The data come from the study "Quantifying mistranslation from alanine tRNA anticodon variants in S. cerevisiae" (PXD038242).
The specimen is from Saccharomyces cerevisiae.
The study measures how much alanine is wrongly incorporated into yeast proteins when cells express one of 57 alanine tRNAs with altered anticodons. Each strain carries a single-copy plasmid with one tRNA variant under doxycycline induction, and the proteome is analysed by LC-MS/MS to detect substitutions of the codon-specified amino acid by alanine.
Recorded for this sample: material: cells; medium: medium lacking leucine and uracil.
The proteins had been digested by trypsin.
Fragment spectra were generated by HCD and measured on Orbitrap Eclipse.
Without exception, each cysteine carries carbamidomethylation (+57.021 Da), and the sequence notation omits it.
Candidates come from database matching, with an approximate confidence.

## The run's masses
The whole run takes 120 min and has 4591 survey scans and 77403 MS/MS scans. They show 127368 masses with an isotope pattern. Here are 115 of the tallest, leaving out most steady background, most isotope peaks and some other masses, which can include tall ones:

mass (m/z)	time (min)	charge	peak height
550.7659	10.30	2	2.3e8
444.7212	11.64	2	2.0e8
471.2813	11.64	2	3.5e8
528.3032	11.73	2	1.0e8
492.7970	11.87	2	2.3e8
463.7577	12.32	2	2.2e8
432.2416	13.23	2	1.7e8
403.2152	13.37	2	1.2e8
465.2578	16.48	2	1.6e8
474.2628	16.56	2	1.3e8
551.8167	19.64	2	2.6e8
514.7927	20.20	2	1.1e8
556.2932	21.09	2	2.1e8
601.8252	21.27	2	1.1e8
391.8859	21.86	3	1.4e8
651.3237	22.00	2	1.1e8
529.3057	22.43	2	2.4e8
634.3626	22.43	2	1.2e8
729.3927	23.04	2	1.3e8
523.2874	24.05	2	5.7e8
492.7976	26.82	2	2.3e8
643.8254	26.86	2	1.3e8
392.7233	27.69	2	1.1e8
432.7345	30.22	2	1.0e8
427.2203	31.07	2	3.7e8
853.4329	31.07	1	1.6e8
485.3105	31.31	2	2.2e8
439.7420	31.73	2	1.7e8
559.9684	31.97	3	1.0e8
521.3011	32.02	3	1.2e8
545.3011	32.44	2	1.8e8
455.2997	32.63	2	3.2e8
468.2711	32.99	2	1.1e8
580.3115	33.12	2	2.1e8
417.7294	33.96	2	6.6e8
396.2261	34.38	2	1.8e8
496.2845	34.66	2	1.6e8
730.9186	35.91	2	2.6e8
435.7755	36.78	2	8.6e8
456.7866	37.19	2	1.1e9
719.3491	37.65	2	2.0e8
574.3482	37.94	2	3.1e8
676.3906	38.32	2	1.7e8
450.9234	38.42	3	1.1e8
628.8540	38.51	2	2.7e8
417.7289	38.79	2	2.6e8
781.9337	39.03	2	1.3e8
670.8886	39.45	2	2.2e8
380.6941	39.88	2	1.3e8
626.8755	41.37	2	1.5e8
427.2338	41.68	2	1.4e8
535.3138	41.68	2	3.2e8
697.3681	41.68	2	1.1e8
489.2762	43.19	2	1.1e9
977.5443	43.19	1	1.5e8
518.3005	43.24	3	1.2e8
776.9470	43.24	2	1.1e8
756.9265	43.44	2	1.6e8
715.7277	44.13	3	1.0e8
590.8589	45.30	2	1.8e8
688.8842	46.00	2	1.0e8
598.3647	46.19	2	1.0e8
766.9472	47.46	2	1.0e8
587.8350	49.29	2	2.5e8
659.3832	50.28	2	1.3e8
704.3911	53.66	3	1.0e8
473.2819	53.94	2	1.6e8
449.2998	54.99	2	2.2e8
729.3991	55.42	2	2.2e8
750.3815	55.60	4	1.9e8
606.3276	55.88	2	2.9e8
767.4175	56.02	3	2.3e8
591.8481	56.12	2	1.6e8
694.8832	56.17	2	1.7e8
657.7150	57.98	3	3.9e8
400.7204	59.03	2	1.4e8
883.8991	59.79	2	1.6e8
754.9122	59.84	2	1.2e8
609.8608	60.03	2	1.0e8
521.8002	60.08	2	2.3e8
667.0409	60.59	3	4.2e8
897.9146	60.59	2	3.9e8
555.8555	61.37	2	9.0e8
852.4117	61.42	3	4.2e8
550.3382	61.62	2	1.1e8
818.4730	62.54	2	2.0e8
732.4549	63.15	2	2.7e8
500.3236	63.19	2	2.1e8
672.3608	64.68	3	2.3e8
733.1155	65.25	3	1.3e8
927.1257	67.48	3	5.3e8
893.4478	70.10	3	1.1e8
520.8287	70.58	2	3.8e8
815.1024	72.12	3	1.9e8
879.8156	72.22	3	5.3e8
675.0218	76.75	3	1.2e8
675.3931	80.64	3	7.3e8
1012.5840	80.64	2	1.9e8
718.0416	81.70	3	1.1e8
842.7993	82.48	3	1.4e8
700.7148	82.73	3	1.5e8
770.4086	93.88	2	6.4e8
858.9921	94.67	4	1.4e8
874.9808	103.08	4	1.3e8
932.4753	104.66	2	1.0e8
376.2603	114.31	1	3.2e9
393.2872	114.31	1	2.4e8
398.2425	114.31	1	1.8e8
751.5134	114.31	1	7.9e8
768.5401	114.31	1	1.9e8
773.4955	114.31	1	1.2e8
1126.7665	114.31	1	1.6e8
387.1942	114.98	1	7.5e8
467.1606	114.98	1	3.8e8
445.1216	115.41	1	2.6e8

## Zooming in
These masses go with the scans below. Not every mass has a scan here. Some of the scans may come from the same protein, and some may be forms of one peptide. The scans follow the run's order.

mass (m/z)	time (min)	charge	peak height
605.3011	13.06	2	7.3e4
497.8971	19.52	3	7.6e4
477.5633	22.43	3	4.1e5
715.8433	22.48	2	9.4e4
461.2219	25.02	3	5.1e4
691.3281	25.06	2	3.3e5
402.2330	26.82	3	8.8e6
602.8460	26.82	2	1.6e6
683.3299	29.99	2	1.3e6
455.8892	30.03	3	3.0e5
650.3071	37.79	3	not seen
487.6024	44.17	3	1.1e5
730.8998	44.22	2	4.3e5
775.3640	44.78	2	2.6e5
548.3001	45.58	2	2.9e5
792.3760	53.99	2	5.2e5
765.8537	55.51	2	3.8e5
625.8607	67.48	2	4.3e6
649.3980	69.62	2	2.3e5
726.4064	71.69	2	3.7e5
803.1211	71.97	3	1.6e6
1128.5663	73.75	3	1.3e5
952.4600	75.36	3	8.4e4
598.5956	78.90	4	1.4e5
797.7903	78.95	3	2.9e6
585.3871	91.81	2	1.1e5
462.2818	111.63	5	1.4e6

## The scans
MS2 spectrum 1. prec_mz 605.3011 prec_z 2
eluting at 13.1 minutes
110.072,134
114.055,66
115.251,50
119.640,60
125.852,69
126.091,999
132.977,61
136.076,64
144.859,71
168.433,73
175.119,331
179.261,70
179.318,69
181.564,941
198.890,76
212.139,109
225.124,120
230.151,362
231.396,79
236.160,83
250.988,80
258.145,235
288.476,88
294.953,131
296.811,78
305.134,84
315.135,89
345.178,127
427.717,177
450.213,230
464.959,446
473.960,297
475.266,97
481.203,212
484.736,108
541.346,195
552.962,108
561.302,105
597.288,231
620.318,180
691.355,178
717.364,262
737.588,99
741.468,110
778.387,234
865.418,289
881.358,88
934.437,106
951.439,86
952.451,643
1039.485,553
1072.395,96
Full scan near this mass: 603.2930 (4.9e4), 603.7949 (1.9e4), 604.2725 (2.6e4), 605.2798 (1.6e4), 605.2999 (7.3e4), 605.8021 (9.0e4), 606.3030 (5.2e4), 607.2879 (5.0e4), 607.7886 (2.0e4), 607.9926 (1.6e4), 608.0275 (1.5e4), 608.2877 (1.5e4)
Top candidate: K(+42.01)SSSSAK(+42.01)GMSR (probable, 90%)
Interpreted peaks: 126.091: imm K(ac)-NH3 | 952.451: y9 | 1039.485: y10 | 230.151: a2 | 175.119: y1 | 865.418: y8 | 258.145: b2 | 778.387: y7 | 450.213: y4 | 620.318: y5 | 691.355: y6 | 345.178: b3 | 934.437: y9-H2O

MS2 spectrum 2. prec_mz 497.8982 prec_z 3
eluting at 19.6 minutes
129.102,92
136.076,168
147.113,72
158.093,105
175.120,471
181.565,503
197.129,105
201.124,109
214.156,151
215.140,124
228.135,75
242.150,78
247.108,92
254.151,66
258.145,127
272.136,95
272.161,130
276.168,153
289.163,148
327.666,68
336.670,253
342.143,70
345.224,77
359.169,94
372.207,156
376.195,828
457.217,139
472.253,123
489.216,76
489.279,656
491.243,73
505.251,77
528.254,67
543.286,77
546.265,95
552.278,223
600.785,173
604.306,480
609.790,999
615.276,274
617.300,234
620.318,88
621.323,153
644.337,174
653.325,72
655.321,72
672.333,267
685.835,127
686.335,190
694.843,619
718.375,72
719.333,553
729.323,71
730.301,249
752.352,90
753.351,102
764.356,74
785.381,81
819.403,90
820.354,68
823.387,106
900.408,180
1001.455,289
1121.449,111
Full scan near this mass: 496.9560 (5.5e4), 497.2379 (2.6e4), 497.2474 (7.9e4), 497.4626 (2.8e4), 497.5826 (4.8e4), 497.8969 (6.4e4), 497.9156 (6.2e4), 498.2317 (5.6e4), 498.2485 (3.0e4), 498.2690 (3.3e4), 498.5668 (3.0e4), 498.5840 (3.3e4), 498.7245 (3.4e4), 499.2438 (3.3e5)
Top candidate: ISK(+42.01)ADDYEHDTR (probable, 90%)
Interpreted peaks: 175.120: y1 | 672.333: b6 | 336.670: b6^2+ | 136.076: imm Y | 276.168: y2 | 1121.449: y9 | 201.124: b2 | 158.093: y1-NH3 | 820.354: y6 | 528.254: y4

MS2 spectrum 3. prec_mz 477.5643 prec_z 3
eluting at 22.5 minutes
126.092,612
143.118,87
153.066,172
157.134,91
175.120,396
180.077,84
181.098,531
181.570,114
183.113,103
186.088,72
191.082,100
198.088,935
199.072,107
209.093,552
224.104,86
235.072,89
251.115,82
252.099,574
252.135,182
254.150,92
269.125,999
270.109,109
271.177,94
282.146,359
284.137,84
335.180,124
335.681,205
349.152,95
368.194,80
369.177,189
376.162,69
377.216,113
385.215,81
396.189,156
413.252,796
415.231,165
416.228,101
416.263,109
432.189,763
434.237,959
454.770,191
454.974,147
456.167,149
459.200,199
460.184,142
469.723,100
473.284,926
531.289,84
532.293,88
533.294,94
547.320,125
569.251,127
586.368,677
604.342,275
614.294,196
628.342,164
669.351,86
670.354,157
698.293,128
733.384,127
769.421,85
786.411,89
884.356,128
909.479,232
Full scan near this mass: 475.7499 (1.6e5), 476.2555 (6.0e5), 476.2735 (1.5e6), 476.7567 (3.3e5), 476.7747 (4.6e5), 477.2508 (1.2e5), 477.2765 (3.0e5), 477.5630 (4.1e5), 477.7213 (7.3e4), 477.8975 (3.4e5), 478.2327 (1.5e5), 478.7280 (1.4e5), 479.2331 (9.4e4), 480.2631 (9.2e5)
Top candidate: ASHCLEEGLGTTR (confident, 99%)
Interpreted peaks: 434.237: y4 | 175.120: y1 | 604.342: y6 | 456.167: b4 | 698.293: b6 | 884.356: b8 | 733.384: y7 | 569.251: b5 | 547.320: y5 | 377.216: y3 | 416.228: y4-H2O

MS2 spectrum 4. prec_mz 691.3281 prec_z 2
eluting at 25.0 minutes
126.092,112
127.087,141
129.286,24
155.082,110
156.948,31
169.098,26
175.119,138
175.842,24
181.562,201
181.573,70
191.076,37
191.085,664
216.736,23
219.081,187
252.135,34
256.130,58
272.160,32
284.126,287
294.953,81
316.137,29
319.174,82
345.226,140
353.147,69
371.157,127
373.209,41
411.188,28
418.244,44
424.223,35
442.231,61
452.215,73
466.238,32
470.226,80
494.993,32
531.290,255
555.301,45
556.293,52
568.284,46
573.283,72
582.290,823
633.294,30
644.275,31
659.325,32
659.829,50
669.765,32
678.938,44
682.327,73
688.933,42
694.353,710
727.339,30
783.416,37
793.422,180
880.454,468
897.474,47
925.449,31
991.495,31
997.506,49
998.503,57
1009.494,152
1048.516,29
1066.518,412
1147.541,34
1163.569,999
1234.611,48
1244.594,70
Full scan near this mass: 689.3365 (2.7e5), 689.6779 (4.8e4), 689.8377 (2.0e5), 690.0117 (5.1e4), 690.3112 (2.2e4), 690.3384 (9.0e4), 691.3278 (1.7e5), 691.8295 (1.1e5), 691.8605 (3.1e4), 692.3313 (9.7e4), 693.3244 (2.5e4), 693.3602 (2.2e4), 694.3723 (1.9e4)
Top candidate: M(+15.99)APGESVYGEK(+42.01)R (confident, 99%)
Interpreted peaks: 1163.569: y10 | 582.290: y10^2+ | 694.353: y5 | 191.085: a2 | 880.454: y7 | 1066.518: y9 | 284.126: int. PGE | 531.290: y4 | 219.081: b2 | 793.422: y6 | 1009.494: y8 | 345.226: y2 | 175.119: y1 | 371.157: int. PGES | 126.092: imm K(ac)-NH3 | 155.082: b2-CH4SO | 470.226: int. PGESV | 682.327: precursor-H2O^2+ | 573.283: y10-H2O^2+ | 659.829: precursor-CH4SO^2+ isotope | 1234.611: y11 | 252.135: b3-CH4SO | 659.325: precursor-CH4SO^2+ | 991.495: y8-H2O | 633.294: int. PGESVY | 316.137: b3 | 1048.516: y9-H2O | 169.098: int. AP

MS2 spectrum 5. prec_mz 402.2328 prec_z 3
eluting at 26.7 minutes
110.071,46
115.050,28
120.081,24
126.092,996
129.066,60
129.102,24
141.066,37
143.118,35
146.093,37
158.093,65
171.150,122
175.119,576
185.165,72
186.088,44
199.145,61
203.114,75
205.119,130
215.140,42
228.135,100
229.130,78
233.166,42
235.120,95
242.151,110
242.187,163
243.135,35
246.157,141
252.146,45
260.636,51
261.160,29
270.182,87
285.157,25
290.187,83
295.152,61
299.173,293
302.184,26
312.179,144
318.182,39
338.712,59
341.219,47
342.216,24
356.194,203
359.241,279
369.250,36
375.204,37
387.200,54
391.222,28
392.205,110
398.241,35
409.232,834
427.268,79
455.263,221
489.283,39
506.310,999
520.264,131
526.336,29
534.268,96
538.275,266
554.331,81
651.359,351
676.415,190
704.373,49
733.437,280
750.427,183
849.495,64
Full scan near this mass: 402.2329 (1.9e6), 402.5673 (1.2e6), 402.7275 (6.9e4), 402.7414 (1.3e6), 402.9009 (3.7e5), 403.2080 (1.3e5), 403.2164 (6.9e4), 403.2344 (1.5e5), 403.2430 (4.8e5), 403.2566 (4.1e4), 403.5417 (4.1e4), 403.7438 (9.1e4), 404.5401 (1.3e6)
Top candidate: GGAK(+42.01)VVIEPHR (probable, 95%)
Interpreted peaks: 126.092: imm K(ac)-NH3 | 409.232: y3 | 175.119: y1 | 651.359: y5 | 299.173: int. GAK(+42.01) | 538.275: y4 | 455.263: b5 | 356.194: b4 | 750.427: y6 | 242.187: int. K(+42.01)V-CO | 312.179: y2 | 520.264: y4-H2O | 205.119: y3^2+ | 171.150: int. VV-CO | 242.151: int. AK(+42.01) | 392.205: y3-NH3 | 228.135: b5^2+ | 235.120: int. PH | 270.182: int. K(+42.01)V | 554.331: b6 | 427.268: a5 | 158.093: a3 | 849.495: y7 | 199.145: int. VV | 295.152: y2-NH3 | 129.066: int. GA | 260.636: y4-H2O^2+ | 341.219: int. AK(+42.01)V | 110.071: imm H | 186.088: b3 | 215.140: int. IE-CO | 369.250: int. K(+42.01)VV | 143.118: imm K(ac) | 398.241: int. GAK(+42.01)V | 243.135: int. IE | 526.336: a6 | 115.050: b2 | 391.222: y3-H2O

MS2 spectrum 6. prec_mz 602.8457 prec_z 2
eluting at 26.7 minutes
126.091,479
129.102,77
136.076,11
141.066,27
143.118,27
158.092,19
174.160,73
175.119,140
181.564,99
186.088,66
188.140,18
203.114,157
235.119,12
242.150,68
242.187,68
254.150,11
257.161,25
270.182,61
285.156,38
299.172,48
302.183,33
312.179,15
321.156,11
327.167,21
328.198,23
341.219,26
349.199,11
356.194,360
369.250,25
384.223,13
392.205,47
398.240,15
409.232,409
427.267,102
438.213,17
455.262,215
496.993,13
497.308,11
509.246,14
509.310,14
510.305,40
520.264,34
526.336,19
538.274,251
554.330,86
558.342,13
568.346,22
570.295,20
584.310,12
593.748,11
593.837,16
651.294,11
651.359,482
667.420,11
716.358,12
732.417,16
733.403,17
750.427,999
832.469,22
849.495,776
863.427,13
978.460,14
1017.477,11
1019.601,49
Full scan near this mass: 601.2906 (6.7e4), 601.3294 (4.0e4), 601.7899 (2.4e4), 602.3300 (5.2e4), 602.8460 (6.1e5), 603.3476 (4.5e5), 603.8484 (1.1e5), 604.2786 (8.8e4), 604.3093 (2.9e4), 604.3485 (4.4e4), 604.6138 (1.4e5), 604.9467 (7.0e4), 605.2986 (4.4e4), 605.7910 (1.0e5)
The same neutral mass as scan 5, at another charge and at about the same time. Shared peaks include that scan's b6, y1, y2, y3, y4, y5, y6 and y7.
Top candidate: GGAK(+42.01)VVIEPHR (confident, 99%)
Interpreted peaks: 750.427: y6 | 849.495: y7 | 651.359: y5 | 126.091: imm K(ac)-NH3 | 409.232: y3 | 356.194: b4 | 538.274: y4 | 455.262: b5 | 175.119: y1 | 427.267: a5 | 554.330: b6 | 242.150: int. AK(+42.01) | 242.187: int. K(+42.01)V-CO | 186.088: b3 | 270.182: int. K(+42.01)V | 1019.601: y8 | 299.172: int. GAK(+42.01) | 392.205: y3-NH3 | 510.305: y8^2+ | 520.264: y4-H2O | 143.118: imm K(ac) | 341.219: int. AK(+42.01)V | 369.250: int. K(+42.01)VV | 328.198: a4 | 832.469: y7-NH3 | 526.336: a6 | 158.092: a3 | 733.403: y6-NH3 | 593.837: precursor-H2O^2+ | 732.417: y6-H2O | 398.240: int. GAK(+42.01)V | 312.179: y2 | 235.119: int. PH | 667.420: b7

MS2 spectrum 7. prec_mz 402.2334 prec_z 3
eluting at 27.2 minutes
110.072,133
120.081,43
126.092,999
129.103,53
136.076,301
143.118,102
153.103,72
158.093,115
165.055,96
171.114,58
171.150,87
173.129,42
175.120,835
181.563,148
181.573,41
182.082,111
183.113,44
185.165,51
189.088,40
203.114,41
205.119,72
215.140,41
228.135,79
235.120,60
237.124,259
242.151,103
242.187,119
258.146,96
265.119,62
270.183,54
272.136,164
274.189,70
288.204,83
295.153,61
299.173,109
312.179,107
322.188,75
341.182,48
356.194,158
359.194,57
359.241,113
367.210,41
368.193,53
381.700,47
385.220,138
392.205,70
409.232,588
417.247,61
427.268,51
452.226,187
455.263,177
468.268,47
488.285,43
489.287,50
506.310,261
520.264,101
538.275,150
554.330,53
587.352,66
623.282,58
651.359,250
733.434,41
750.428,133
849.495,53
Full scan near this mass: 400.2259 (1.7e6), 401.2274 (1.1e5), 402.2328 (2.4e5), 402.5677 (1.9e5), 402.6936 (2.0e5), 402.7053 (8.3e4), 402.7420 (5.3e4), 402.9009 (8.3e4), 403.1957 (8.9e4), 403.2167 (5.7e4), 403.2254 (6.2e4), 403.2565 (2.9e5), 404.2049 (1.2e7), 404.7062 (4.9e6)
Same neutral mass as scan 6, in a different charge state and at about the same time. Shared peaks include scan 6's b6, y1, y2, y3, y4, y5, y6 and y7.
Top candidate: GGAK(+42.01)VVIEPHR (likely, 65%) / (+42.01)-GGAKVVIEPHR (unlikely, 35%)
Interpreted peaks (top candidate): 126.092: imm K(ac)-NH3 | 175.120: y1 | 409.232: y3 | 651.359: y5 | 455.263: b5 | 356.194: b4 | 538.275: y4 | 750.428: y6 | 110.072: imm H | 158.093: a3 | 299.173: int. GAK(+42.01) | 312.179: y2 | 143.118: imm K(ac) | 520.264: y4-H2O | 228.135: b5^2+ | 205.119: y3^2+ | 392.205: y3-NH3 | 295.153: y2-NH3 | 849.495: y7 | 554.330: b6 | 427.268: a5

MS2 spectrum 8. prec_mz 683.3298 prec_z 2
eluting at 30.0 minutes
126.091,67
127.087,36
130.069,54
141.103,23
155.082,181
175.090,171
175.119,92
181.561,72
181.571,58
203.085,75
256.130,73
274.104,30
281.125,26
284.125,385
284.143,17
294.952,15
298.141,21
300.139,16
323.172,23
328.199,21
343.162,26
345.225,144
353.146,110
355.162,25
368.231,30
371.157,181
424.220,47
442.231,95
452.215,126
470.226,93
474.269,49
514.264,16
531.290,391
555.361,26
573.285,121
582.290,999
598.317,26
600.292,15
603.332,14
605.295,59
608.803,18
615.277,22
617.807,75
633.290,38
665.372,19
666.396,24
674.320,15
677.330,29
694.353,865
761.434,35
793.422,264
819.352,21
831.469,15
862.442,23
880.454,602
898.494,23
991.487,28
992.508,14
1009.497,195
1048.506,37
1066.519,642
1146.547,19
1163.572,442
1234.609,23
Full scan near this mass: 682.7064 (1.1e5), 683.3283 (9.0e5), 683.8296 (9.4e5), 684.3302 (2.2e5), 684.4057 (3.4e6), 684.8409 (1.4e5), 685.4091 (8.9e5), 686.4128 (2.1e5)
Compared with scan 4, the neutral mass is about 16.00 Da lighter. Shared peaks include that scan's y5, y6, y7, y8, y9, y10, y10^2+ and y11. Shifted by that mass: that scan's b2 to 203.085, b3 to 300.139.
Top candidate: MAPGESVYGEK(+42.01)R (confident, 99%)
Interpreted peaks: 582.290: y10^2+ | 694.353: y5 | 1066.519: y9 | 880.454: y7 | 1163.572: y10 | 531.290: y4 | 284.125: int. PGE | 793.422: y6 | 1009.497: y8 | 155.082: int. PG | 371.157: int. PGES | 175.090: a2 | 345.225: y2 | 573.285: y10-H2O^2+ | 470.226: int. PGESV | 175.119: y1 | 203.085: b2 | 617.807: y11^2+ | 126.091: imm K(ac)-NH3 | 474.269: y3 | 633.290: int. PGESVY | 1048.506: y9-H2O | 127.087: int. PG-CO | 274.104: int. GES | 677.330: y5-NH3 | 991.487: y8-H2O | 355.162: int. APGE | 862.442: y7-H2O | 1234.609: y11 | 328.199: y2-NH3 | 1146.547: y10-NH3 | 608.803: y11-H2O^2+ | 300.139: b3 | 514.264: y4-NH3 | 674.320: precursor-H2O^2+

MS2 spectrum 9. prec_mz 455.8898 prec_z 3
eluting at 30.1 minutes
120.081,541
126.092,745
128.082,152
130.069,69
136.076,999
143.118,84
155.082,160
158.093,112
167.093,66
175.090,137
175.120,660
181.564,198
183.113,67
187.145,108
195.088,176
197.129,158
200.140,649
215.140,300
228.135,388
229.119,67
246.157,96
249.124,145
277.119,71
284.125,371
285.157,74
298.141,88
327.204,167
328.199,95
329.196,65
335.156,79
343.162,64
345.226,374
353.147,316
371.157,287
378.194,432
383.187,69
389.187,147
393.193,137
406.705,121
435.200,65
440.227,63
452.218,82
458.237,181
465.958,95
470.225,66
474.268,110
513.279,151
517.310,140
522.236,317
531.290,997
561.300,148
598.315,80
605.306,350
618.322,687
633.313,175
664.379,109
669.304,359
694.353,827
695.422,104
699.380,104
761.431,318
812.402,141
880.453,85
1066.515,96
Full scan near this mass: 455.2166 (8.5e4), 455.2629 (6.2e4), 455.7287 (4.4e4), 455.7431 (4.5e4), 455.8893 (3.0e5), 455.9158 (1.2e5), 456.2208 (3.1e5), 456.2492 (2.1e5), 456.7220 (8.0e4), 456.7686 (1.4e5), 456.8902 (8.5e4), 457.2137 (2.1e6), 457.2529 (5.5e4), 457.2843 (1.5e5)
Same neutral mass as scan 8, in a different charge state and at about the same time. Recurring here: that scan's y1, y2, y3, y4, y5, y7 and y9.
Top candidate: MAPGESVYGEK(+42.01)R (confident, 99%)
Interpreted peaks: 136.076: imm Y | 531.290: y4 | 694.353: y5 | 126.092: imm K(ac)-NH3 | 175.120: y1 | 345.226: y2 | 284.125: int. PGE | 371.157: int. PGES | 513.279: y4-H2O | 175.090: a2 | 158.093: y1-NH3 | 474.268: y3 | 1066.515: y9 | 328.199: y2-NH3 | 880.453: y7 | 143.118: imm K(ac) | 470.225: int. PGESV

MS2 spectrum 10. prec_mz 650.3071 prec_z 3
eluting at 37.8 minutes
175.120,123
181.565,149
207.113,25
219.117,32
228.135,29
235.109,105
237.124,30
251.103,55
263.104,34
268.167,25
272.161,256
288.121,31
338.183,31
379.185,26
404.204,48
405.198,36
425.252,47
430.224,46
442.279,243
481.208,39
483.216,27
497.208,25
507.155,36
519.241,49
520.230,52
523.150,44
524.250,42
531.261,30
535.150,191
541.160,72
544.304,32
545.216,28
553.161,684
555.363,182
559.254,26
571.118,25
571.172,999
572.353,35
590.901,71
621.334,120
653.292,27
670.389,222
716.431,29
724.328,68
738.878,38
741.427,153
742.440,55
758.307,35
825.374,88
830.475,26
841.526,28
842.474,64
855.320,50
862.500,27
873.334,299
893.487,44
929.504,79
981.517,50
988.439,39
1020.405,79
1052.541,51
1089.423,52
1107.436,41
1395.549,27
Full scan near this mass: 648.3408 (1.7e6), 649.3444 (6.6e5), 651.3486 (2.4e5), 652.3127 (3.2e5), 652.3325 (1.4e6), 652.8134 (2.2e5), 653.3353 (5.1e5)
Top candidate: ENRDNEDFSTADLPK(+42.01)R (confident, 99%)
Interpreted peaks: 873.334: b7 | 442.279: y3 | 670.389: y5 | 555.363: y4 | 741.427: y6 | 175.120: y1 | 929.504: y8 | 1020.405: b8 | 842.474: y7 | 1089.423: b9-H2O | 855.320: b7-H2O | 425.252: y3-NH3 | 1107.436: b9 | 758.307: b6 | 288.121: int. TAD | 545.216: b9-H2O^2+ | 497.208: b4-H2O

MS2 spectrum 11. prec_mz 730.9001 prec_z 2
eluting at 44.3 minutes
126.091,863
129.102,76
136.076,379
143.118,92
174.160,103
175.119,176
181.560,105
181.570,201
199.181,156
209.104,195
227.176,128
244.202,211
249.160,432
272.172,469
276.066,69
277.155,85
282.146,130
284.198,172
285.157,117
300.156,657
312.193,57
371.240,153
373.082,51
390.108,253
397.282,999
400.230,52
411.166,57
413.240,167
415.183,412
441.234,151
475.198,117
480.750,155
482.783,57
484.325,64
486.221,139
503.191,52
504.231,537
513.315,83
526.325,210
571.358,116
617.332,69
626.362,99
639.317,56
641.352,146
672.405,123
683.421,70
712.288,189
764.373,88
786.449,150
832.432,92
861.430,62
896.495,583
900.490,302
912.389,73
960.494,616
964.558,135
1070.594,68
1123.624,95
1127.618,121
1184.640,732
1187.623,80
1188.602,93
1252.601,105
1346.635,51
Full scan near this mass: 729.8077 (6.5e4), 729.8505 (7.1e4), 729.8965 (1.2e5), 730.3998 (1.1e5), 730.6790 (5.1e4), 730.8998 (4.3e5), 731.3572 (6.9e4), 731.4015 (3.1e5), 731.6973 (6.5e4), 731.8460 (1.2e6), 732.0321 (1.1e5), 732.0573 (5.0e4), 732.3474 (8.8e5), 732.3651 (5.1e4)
Top candidate: YLGGK(+42.01)NNTSLVPR (confident, 99%)
Interpreted peaks: 126.091: imm K(ac)-NH3 | 1184.640: y11 | 272.172: y2 | 249.160: a2 | 136.076: imm Y | 900.490: y8 | 175.119: y1 | 371.240: y3 | 786.449: y7 | 672.405: y6 | 1127.618: y10 | 285.157: int. GGK(+42.01) | 571.358: y5 | 143.118: imm K(ac) | 277.155: b2 | 1070.594: y9 | 484.325: y4

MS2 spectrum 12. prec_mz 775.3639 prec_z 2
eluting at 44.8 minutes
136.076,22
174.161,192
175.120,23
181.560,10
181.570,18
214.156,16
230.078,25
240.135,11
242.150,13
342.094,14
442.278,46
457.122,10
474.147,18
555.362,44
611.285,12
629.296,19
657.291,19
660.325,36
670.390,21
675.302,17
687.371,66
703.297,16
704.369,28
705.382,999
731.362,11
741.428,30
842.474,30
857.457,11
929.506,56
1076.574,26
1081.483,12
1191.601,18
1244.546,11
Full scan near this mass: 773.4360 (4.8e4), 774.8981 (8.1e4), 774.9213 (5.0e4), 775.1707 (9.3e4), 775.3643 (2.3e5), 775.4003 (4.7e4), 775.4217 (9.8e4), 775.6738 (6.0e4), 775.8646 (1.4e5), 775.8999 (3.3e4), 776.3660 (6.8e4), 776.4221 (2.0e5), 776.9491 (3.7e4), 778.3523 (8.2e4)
Compared with scan 10, the neutral mass is about 399.19 Da lighter. Recurring here: that scan's y1, y3, y4, y5, y6, y7 and y8. Shifted by that mass: that scan's b7 to 474.147 (b4 here).
Top candidate: DNEDFSTADLPK(+42.01)R (confident, 99%)
Interpreted peaks: 929.506: y8 | 442.278: y3 | 555.362: y4 | 741.428: y6 | 842.474: y7 | 1076.574: y9 | 230.078: b2 | 175.120: y1 | 670.390: y5 | 474.147: b4 | 1191.601: y10 | 342.094: b3-NH3 | 457.122: b4-NH3

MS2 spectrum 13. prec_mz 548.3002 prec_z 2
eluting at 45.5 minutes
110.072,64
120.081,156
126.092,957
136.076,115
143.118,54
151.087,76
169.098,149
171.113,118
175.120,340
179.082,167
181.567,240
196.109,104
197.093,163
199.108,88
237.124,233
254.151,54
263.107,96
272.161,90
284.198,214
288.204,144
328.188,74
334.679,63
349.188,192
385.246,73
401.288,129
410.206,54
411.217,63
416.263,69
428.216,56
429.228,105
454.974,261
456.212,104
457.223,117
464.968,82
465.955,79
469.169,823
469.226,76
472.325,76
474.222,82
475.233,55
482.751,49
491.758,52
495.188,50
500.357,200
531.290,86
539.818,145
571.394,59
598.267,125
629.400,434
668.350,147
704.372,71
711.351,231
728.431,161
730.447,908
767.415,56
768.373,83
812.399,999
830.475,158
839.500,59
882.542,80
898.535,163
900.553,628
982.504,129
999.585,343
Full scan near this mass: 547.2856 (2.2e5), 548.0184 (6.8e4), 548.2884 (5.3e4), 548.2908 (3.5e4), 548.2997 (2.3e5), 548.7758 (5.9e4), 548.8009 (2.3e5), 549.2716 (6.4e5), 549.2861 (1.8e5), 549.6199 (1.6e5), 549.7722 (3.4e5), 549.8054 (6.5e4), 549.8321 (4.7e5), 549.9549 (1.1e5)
Top candidate: LK(+42.01)TIEMYR (confident, 99%)
Interpreted peaks: 812.399: y6 | 126.092: imm K(ac)-NH3 | 175.120: y1 | 711.351: y5 | 284.198: b2 | 982.504: y7 | 598.267: y4 | 136.076: imm Y | 469.226: y3 | 385.246: b3 | 143.118: imm K(ac) | 491.758: y7^2+ | 482.751: y7-H2O^2+

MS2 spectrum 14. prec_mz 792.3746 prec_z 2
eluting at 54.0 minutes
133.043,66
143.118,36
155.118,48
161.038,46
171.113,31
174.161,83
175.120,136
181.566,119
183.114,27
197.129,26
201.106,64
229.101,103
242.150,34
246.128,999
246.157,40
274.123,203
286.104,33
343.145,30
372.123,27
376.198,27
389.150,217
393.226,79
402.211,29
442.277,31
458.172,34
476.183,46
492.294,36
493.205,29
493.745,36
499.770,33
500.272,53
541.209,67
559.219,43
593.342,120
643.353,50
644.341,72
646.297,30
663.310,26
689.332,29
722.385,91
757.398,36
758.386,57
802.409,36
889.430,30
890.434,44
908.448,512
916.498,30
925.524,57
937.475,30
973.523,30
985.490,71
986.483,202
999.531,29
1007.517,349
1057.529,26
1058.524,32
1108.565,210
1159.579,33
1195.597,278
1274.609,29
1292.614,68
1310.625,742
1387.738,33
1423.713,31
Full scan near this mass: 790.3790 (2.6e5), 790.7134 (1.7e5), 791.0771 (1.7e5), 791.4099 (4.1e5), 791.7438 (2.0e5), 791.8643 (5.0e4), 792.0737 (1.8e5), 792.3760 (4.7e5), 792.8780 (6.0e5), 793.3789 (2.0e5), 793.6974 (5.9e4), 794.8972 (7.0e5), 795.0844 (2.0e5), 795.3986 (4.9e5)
Top candidate: CIDSTVDAETVFAR (confident, 99%)
Interpreted peaks: 246.128: a2 | 1310.625: y12 | 908.448: y8 | 1007.517: y9 | 1195.597: y11 | 389.150: b3 | 1108.565: y10 | 274.123: b2 | 175.120: y1 | 593.342: y5 | 722.385: y6 | 393.226: y3 | 1292.614: y12-H2O | 133.043: a1 | 476.183: b4 | 890.434: y8-H2O | 559.219: b5-H2O | 246.157: y2 | 492.294: y4 | 458.172: b4-H2O | 1423.713: y13 | 376.198: y3-NH3

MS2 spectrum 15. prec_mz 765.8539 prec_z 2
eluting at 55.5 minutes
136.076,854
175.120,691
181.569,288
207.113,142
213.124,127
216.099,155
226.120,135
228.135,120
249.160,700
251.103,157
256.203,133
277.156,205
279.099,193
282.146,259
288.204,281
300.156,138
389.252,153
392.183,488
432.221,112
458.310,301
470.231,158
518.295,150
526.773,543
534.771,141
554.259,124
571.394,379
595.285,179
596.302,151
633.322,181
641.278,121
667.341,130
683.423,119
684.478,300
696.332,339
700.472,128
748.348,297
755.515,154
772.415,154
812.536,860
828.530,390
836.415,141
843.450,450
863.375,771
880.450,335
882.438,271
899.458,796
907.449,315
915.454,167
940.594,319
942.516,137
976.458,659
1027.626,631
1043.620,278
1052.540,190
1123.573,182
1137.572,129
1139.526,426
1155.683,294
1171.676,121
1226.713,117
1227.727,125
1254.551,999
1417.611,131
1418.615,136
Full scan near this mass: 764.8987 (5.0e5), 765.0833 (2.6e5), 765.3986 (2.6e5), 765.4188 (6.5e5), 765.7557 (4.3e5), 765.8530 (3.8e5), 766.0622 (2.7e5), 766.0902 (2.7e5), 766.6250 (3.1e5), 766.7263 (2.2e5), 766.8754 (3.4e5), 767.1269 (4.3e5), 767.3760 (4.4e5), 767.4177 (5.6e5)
Top candidate: LYDYLDDDETLR (confident, 99%)
Interpreted peaks: 1254.551: y10 | 136.076: imm Y | 863.375: y7 | 249.160: a2 | 175.120: y1 | 976.458: y8 | 392.183: b3 | 1139.526: y9 | 748.348: y6 | 288.204: y2 | 277.156: b2 | 633.322: y5 | 389.252: y3 | 518.295: y4 | 1418.615: y11 isotope | 1417.611: y11

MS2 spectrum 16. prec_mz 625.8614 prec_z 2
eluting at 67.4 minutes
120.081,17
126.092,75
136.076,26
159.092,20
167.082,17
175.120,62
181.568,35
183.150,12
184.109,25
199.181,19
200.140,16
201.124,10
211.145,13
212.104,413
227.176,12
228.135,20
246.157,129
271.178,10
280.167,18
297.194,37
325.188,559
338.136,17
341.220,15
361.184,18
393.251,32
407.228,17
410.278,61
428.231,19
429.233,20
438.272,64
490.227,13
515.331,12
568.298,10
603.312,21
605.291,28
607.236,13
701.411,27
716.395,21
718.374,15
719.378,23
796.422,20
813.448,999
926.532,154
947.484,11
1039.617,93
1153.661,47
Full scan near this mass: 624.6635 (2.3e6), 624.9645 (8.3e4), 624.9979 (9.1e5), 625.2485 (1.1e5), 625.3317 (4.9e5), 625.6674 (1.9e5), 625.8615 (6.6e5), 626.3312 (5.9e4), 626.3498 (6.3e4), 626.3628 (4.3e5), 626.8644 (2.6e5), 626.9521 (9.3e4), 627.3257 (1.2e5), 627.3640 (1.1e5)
Top candidate: PNIIPIIEDAR (confident, 99%)
Interpreted peaks: 813.448: y7 | 325.188: b3 | 212.104: b2 | 926.532: y8 | 246.157: y2 | 1039.617: y9 | 438.272: b4 | 175.120: y1 | 410.278: a4 | 1153.661: y10 | 297.194: a3 | 184.109: a2 | 716.395: y6 | 603.312: y5 | 796.422: y7-NH3 | 228.135: int. NI | 199.181: int. II-CO | 361.184: y3 | 407.228: y7^2+ | 200.140: int. NI-CO | 341.220: int. NII | 490.227: y4 | 211.145: int. IP | 227.176: int. II | 183.150: int. IP-CO | 568.298: int. PIIED

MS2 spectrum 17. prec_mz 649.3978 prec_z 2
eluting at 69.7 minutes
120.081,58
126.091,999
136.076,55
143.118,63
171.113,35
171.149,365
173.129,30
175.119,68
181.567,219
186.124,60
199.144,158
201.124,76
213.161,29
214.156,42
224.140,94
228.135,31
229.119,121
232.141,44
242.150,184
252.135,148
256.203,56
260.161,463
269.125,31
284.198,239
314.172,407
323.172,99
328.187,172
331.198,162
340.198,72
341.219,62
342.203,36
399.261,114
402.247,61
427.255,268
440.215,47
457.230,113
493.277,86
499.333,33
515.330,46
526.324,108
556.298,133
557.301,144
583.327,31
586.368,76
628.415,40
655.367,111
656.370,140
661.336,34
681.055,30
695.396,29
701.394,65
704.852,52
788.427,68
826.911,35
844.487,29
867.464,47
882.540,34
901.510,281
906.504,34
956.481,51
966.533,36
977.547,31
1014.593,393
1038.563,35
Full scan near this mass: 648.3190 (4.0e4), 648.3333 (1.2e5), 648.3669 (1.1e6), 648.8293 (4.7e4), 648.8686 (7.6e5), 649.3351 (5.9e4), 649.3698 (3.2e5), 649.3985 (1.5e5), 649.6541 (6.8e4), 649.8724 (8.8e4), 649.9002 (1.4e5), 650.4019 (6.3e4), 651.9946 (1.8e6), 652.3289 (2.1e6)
Top candidate: IK(+42.01)IGTDLINIR (confident, 98%)
Interpreted peaks: 126.091: imm K(ac)-NH3 | 1014.593: y9 | 901.510: y8 | 284.198: b2 | 175.119: y1 | 143.118: imm K(ac) | 402.247: y3 | 256.203: a2 | 515.330: y4 | 628.415: y5 | 844.487: y7

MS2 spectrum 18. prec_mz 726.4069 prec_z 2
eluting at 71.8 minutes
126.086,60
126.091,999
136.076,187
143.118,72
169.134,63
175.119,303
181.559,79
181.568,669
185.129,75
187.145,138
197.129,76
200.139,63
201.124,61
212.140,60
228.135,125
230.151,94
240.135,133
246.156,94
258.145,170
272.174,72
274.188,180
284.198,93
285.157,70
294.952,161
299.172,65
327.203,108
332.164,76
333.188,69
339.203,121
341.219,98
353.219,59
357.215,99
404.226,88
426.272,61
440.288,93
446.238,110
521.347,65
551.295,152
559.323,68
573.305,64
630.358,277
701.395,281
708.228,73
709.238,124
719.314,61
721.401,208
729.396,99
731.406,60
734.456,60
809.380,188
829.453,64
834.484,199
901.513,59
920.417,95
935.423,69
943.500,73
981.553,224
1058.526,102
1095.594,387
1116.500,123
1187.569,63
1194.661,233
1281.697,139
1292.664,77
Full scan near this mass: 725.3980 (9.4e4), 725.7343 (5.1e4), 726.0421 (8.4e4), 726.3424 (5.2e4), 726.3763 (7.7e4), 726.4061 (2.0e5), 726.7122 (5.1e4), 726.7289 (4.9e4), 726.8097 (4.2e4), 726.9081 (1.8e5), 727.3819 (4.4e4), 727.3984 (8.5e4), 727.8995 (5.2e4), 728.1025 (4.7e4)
Top candidate: K(+42.01)SVNFLK(+42.01)FAASR (probable, 90%)
Interpreted peaks: 126.091: imm K(ac)-NH3 | 1095.594: y9 | 175.119: y1 | 1194.661: y10 | 981.553: y8 | 721.401: y6 | 834.484: y7 | 258.145: b2 | 551.295: y5 | 1281.697: y11 | 240.135: b2-H2O | 339.203: b3-H2O | 357.215: b3 | 230.151: a2 | 404.226: y4 | 143.118: a1 | 333.188: y3 | 731.406: b6 | 901.513: b7

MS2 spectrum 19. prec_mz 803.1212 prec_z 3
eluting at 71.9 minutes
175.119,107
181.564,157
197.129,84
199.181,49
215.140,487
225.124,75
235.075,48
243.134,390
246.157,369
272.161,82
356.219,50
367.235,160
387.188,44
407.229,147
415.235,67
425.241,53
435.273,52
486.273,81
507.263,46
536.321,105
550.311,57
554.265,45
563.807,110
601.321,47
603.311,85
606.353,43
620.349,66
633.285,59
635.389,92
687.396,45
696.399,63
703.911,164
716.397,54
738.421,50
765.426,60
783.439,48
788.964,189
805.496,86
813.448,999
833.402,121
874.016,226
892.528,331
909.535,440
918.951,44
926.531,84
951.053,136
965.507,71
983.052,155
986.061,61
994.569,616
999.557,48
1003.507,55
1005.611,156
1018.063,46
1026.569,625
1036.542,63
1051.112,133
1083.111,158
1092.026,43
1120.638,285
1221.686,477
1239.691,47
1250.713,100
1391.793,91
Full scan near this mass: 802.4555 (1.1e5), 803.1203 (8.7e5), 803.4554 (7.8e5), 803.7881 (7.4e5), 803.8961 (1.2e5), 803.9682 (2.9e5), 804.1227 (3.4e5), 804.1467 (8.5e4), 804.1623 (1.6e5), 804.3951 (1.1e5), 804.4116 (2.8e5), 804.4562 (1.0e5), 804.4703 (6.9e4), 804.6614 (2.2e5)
Compared with scan 16, the neutral mass is about 1156.63 Da heavier. Recurring here: scan 16's y1, y2, y5, y6, y7, y7^2+ and y8.
Top candidate: ELISM(+15.99)AK(+42.01)K(+42.01)RPNIIPIIEDAR (probable, 90%)
Interpreted peaks: 813.448: y7 | 1026.569: y17^2+ | 994.569: y17-CH4SO^2+ | 215.140: a2 | 909.535: y15^2+ | 243.134: b2 | 246.157: y2 | 874.016: y14^2+ | 788.964: y13^2+ | 703.911: y12^2+ | 1083.111: y18^2+ | 983.052: y16^2+ | 407.229: y7^2+ | 951.053: b16-NH3^2+ | 1051.112: y18-CH4SO^2+ | 175.119: y1 | 1250.713: y11 | 603.311: y5 | 926.531: y8 | 225.124: b2-H2O | 716.397: y6 | 425.241: b4-H2O | 356.219: b3 | 235.075: int. SM(+15.99) | 1018.063: y17-NH3^2+

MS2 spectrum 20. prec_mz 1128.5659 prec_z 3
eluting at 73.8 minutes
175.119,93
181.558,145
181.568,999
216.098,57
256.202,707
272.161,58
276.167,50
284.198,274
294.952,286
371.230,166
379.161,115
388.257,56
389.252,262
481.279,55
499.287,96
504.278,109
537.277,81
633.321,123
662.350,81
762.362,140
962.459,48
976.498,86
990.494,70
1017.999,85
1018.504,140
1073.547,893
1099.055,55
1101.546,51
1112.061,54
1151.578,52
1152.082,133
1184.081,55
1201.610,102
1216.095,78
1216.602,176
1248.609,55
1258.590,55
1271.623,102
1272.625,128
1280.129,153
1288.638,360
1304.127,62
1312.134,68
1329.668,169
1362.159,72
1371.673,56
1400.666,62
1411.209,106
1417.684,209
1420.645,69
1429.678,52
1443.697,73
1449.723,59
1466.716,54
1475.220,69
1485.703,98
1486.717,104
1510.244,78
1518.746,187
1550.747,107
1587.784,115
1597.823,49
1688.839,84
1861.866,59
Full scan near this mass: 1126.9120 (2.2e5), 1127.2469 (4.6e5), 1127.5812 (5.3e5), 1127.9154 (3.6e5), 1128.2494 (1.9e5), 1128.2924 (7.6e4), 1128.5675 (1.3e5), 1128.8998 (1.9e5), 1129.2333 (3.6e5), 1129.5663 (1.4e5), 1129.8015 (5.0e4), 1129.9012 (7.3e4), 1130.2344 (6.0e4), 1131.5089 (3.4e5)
Top candidate: unidentified

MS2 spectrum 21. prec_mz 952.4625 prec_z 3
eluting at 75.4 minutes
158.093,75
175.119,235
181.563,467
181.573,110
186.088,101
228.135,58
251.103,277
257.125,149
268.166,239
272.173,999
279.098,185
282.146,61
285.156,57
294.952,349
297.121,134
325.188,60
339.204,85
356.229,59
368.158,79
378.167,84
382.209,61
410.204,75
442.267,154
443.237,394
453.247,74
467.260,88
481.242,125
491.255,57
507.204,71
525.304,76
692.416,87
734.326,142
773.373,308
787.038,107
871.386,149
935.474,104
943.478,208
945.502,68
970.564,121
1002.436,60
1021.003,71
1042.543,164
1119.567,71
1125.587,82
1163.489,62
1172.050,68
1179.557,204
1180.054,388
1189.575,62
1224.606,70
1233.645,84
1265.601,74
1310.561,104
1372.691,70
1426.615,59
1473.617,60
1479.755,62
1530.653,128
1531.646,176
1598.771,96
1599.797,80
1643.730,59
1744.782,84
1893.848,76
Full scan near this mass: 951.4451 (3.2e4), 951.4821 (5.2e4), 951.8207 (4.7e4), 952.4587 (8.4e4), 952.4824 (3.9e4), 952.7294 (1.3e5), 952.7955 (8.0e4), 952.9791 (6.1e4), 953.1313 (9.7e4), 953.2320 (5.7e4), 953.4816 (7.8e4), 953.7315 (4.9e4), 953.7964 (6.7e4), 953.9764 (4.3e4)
Top candidate: AANAGLPK(+42.01)AQFTLGYFYEHGK(+42.01)GCDR (probable, 85%)
Interpreted peaks: 1180.054: y19^2+ isotope | 175.119: y1 | 1179.557: y19^2+ | 1531.646: y12 isotope | 257.125: b3 | 871.386: y7 | 734.326: y6 | 1530.653: y12 | 481.242: b6-NH3 | 1310.561: y10 | 1744.782: y14 | 368.158: b5-NH3 | 158.093: y1-NH3 | 507.204: y4 | 1163.489: y9 | 1473.617: y11 | 1643.730: y13

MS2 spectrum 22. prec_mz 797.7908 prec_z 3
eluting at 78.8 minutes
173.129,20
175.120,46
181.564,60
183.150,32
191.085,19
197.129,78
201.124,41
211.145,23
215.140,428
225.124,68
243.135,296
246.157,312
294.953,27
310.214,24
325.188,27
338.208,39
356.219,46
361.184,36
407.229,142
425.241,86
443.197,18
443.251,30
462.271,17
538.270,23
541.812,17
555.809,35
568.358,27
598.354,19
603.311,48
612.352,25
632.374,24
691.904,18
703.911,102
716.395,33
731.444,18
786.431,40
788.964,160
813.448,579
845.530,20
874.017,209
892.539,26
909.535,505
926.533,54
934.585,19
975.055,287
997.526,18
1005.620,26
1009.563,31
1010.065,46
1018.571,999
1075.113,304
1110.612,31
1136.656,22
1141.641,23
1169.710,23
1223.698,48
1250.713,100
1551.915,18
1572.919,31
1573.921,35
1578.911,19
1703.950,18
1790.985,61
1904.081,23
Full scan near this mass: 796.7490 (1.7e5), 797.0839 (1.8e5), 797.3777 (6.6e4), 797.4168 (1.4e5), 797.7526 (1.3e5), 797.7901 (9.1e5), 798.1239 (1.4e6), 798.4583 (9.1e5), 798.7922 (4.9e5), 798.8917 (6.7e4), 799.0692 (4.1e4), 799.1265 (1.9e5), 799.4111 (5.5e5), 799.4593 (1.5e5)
Compared with scan 19, the neutral mass is about 15.99 Da lighter. The peaks in common include that scan's y7, y7^2+, y8, y11, y12^2+, y13^2+, y14^2+ and y15^2+. Moved by the same mass, divided by the ion's charge: scan 19's y16^2+ to 975.055, y17^2+ to 1018.571, y18^2+ to 1075.113.
Top candidate: ELISMAK(+42.01)K(+42.01)RPNIIPIIEDAR (probable, 90%)
Interpreted peaks: 1018.571: y17^2+ | 813.448: y7 | 909.535: y15^2+ | 215.140: a2 | 246.157: y2 | 1075.113: y18^2+ | 243.135: b2 | 975.055: y16^2+ | 874.017: y14^2+ | 788.964: y13^2+ | 407.229: y7^2+ | 703.911: y12^2+ | 1250.713: y11 | 425.241: b4-H2O | 225.124: b2-H2O | 926.533: y8 | 603.311: y5 | 1010.065: y17-NH3^2+ | 175.120: y1 | 356.219: b3 | 201.124: int. IS | 338.208: b3-H2O | 361.184: y3 | 716.395: y6 | 183.150: int. IP-CO | 1009.563: y17-H2O^2+ | 443.251: b4 | 325.188: int. PNI | 568.358: int. AK(+42.01)K(+42.01)R | 1141.641: b9 | 211.145: int. IP | 173.129: int. IS-CO | 1578.911: b13

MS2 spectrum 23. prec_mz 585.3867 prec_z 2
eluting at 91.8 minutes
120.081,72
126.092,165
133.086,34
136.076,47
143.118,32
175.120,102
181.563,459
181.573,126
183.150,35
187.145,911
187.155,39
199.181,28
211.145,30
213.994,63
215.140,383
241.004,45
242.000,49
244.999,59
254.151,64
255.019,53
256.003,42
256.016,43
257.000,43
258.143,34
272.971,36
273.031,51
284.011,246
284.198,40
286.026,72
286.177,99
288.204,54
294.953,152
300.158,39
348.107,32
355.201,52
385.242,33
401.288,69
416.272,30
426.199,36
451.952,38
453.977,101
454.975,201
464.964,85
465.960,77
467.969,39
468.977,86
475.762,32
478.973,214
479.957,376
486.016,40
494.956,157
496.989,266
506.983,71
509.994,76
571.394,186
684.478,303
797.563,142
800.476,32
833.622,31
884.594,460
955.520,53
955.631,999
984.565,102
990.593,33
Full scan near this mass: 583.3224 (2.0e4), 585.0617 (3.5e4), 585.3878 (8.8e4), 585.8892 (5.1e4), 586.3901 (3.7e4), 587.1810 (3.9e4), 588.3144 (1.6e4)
Top candidate: TLASLLK(+42.01)ILR (confident, 99%)
Interpreted peaks: 955.631: y8 | 187.145: a2 | 884.594: y7 | 215.140: b2 | 684.478: y5 | 571.394: y4 | 126.092: imm K(ac)-NH3 | 797.563: y6 | 175.120: y1 | 286.177: b3 | 401.288: y3 | 288.204: y2 | 355.201: b4-H2O | 284.198: int. LK(+42.01) | 385.242: b7^2+ | 143.118: imm K(ac)

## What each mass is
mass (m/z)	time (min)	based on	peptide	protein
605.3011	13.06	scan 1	K(+42.01)SSSSAK(+42.01)GMSR	SKT5
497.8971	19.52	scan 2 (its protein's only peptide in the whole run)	ISK(+42.01)ADDYEHDTR	CLB3 (rests on one peptide)
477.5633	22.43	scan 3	ASHCLEEGLGTTR	SKT5
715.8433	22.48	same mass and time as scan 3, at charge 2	ASHCLEEGLGTTR	SKT5
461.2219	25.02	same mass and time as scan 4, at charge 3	M(+15.99)APGESVYGEK(+42.01)R	NOP1
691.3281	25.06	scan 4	M(+15.99)APGESVYGEK(+42.01)R	NOP1
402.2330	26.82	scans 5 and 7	GGAK(+42.01)VVIEPHR	NOP1
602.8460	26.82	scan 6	GGAK(+42.01)VVIEPHR	NOP1
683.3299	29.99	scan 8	MAPGESVYGEK(+42.01)R	NOP1
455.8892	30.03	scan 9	MAPGESVYGEK(+42.01)R	NOP1
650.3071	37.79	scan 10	ENRDNEDFSTADLPK(+42.01)R	SKT5
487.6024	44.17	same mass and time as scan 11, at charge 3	YLGGK(+42.01)NNTSLVPR	SKT5
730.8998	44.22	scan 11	YLGGK(+42.01)NNTSLVPR	SKT5
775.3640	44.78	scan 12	DNEDFSTADLPK(+42.01)R	SKT5
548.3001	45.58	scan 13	LK(+42.01)TIEMYR	SKT5
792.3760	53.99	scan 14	CIDSTVDAETVFAR	NOP1
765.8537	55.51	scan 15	LYDYLDDDETLR	THI80
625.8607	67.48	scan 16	PNIIPIIEDAR	NOP1
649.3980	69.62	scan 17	IK(+42.01)IGTDLINIR	THI80
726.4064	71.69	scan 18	K(+42.01)SVNFLK(+42.01)FAASR	SKT5
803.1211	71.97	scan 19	ELISM(+15.99)AK(+42.01)K(+42.01)RPNIIPIIEDAR	NOP1
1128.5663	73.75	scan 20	unassigned	-
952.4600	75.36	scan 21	AANAGLPK(+42.01)AQFTLGYFYEHGK(+42.01)GCDR	SKT5
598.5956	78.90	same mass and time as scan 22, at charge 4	ELISMAK(+42.01)K(+42.01)RPNIIPIIEDAR	NOP1
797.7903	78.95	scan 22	ELISMAK(+42.01)K(+42.01)RPNIIPIIEDAR	NOP1
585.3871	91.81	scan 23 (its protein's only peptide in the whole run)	TLASLLK(+42.01)ILR	YKU70 (rests on one peptide)
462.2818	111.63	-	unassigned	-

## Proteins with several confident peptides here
- Scans 1, 3, 10, 11, 12, 13, 18 and 21: 8 peptides of Chitin synthase regulator SKT5 (SKT5, P34226). These scans cover residues 48-63, 183-203, 313-325, 329-340, 493-517 and 628-638 of its 696 residues.
- Scans 4, 5, 6, 7, 8, 9, 14, 16, 19 and 22: 5 peptides of rRNA 2'-O-methyltransferase fibrillarin (NOP1, P15646). These scans cover residues 82-92, 111-122, 206-225 and 275-288 of its 327 residues.
- Scans 15 and 17: 2 peptides of Thiamine pyrophosphokinase (THI80, P35202). These scans cover residues 12-22 and 75-86 of its 319 residues.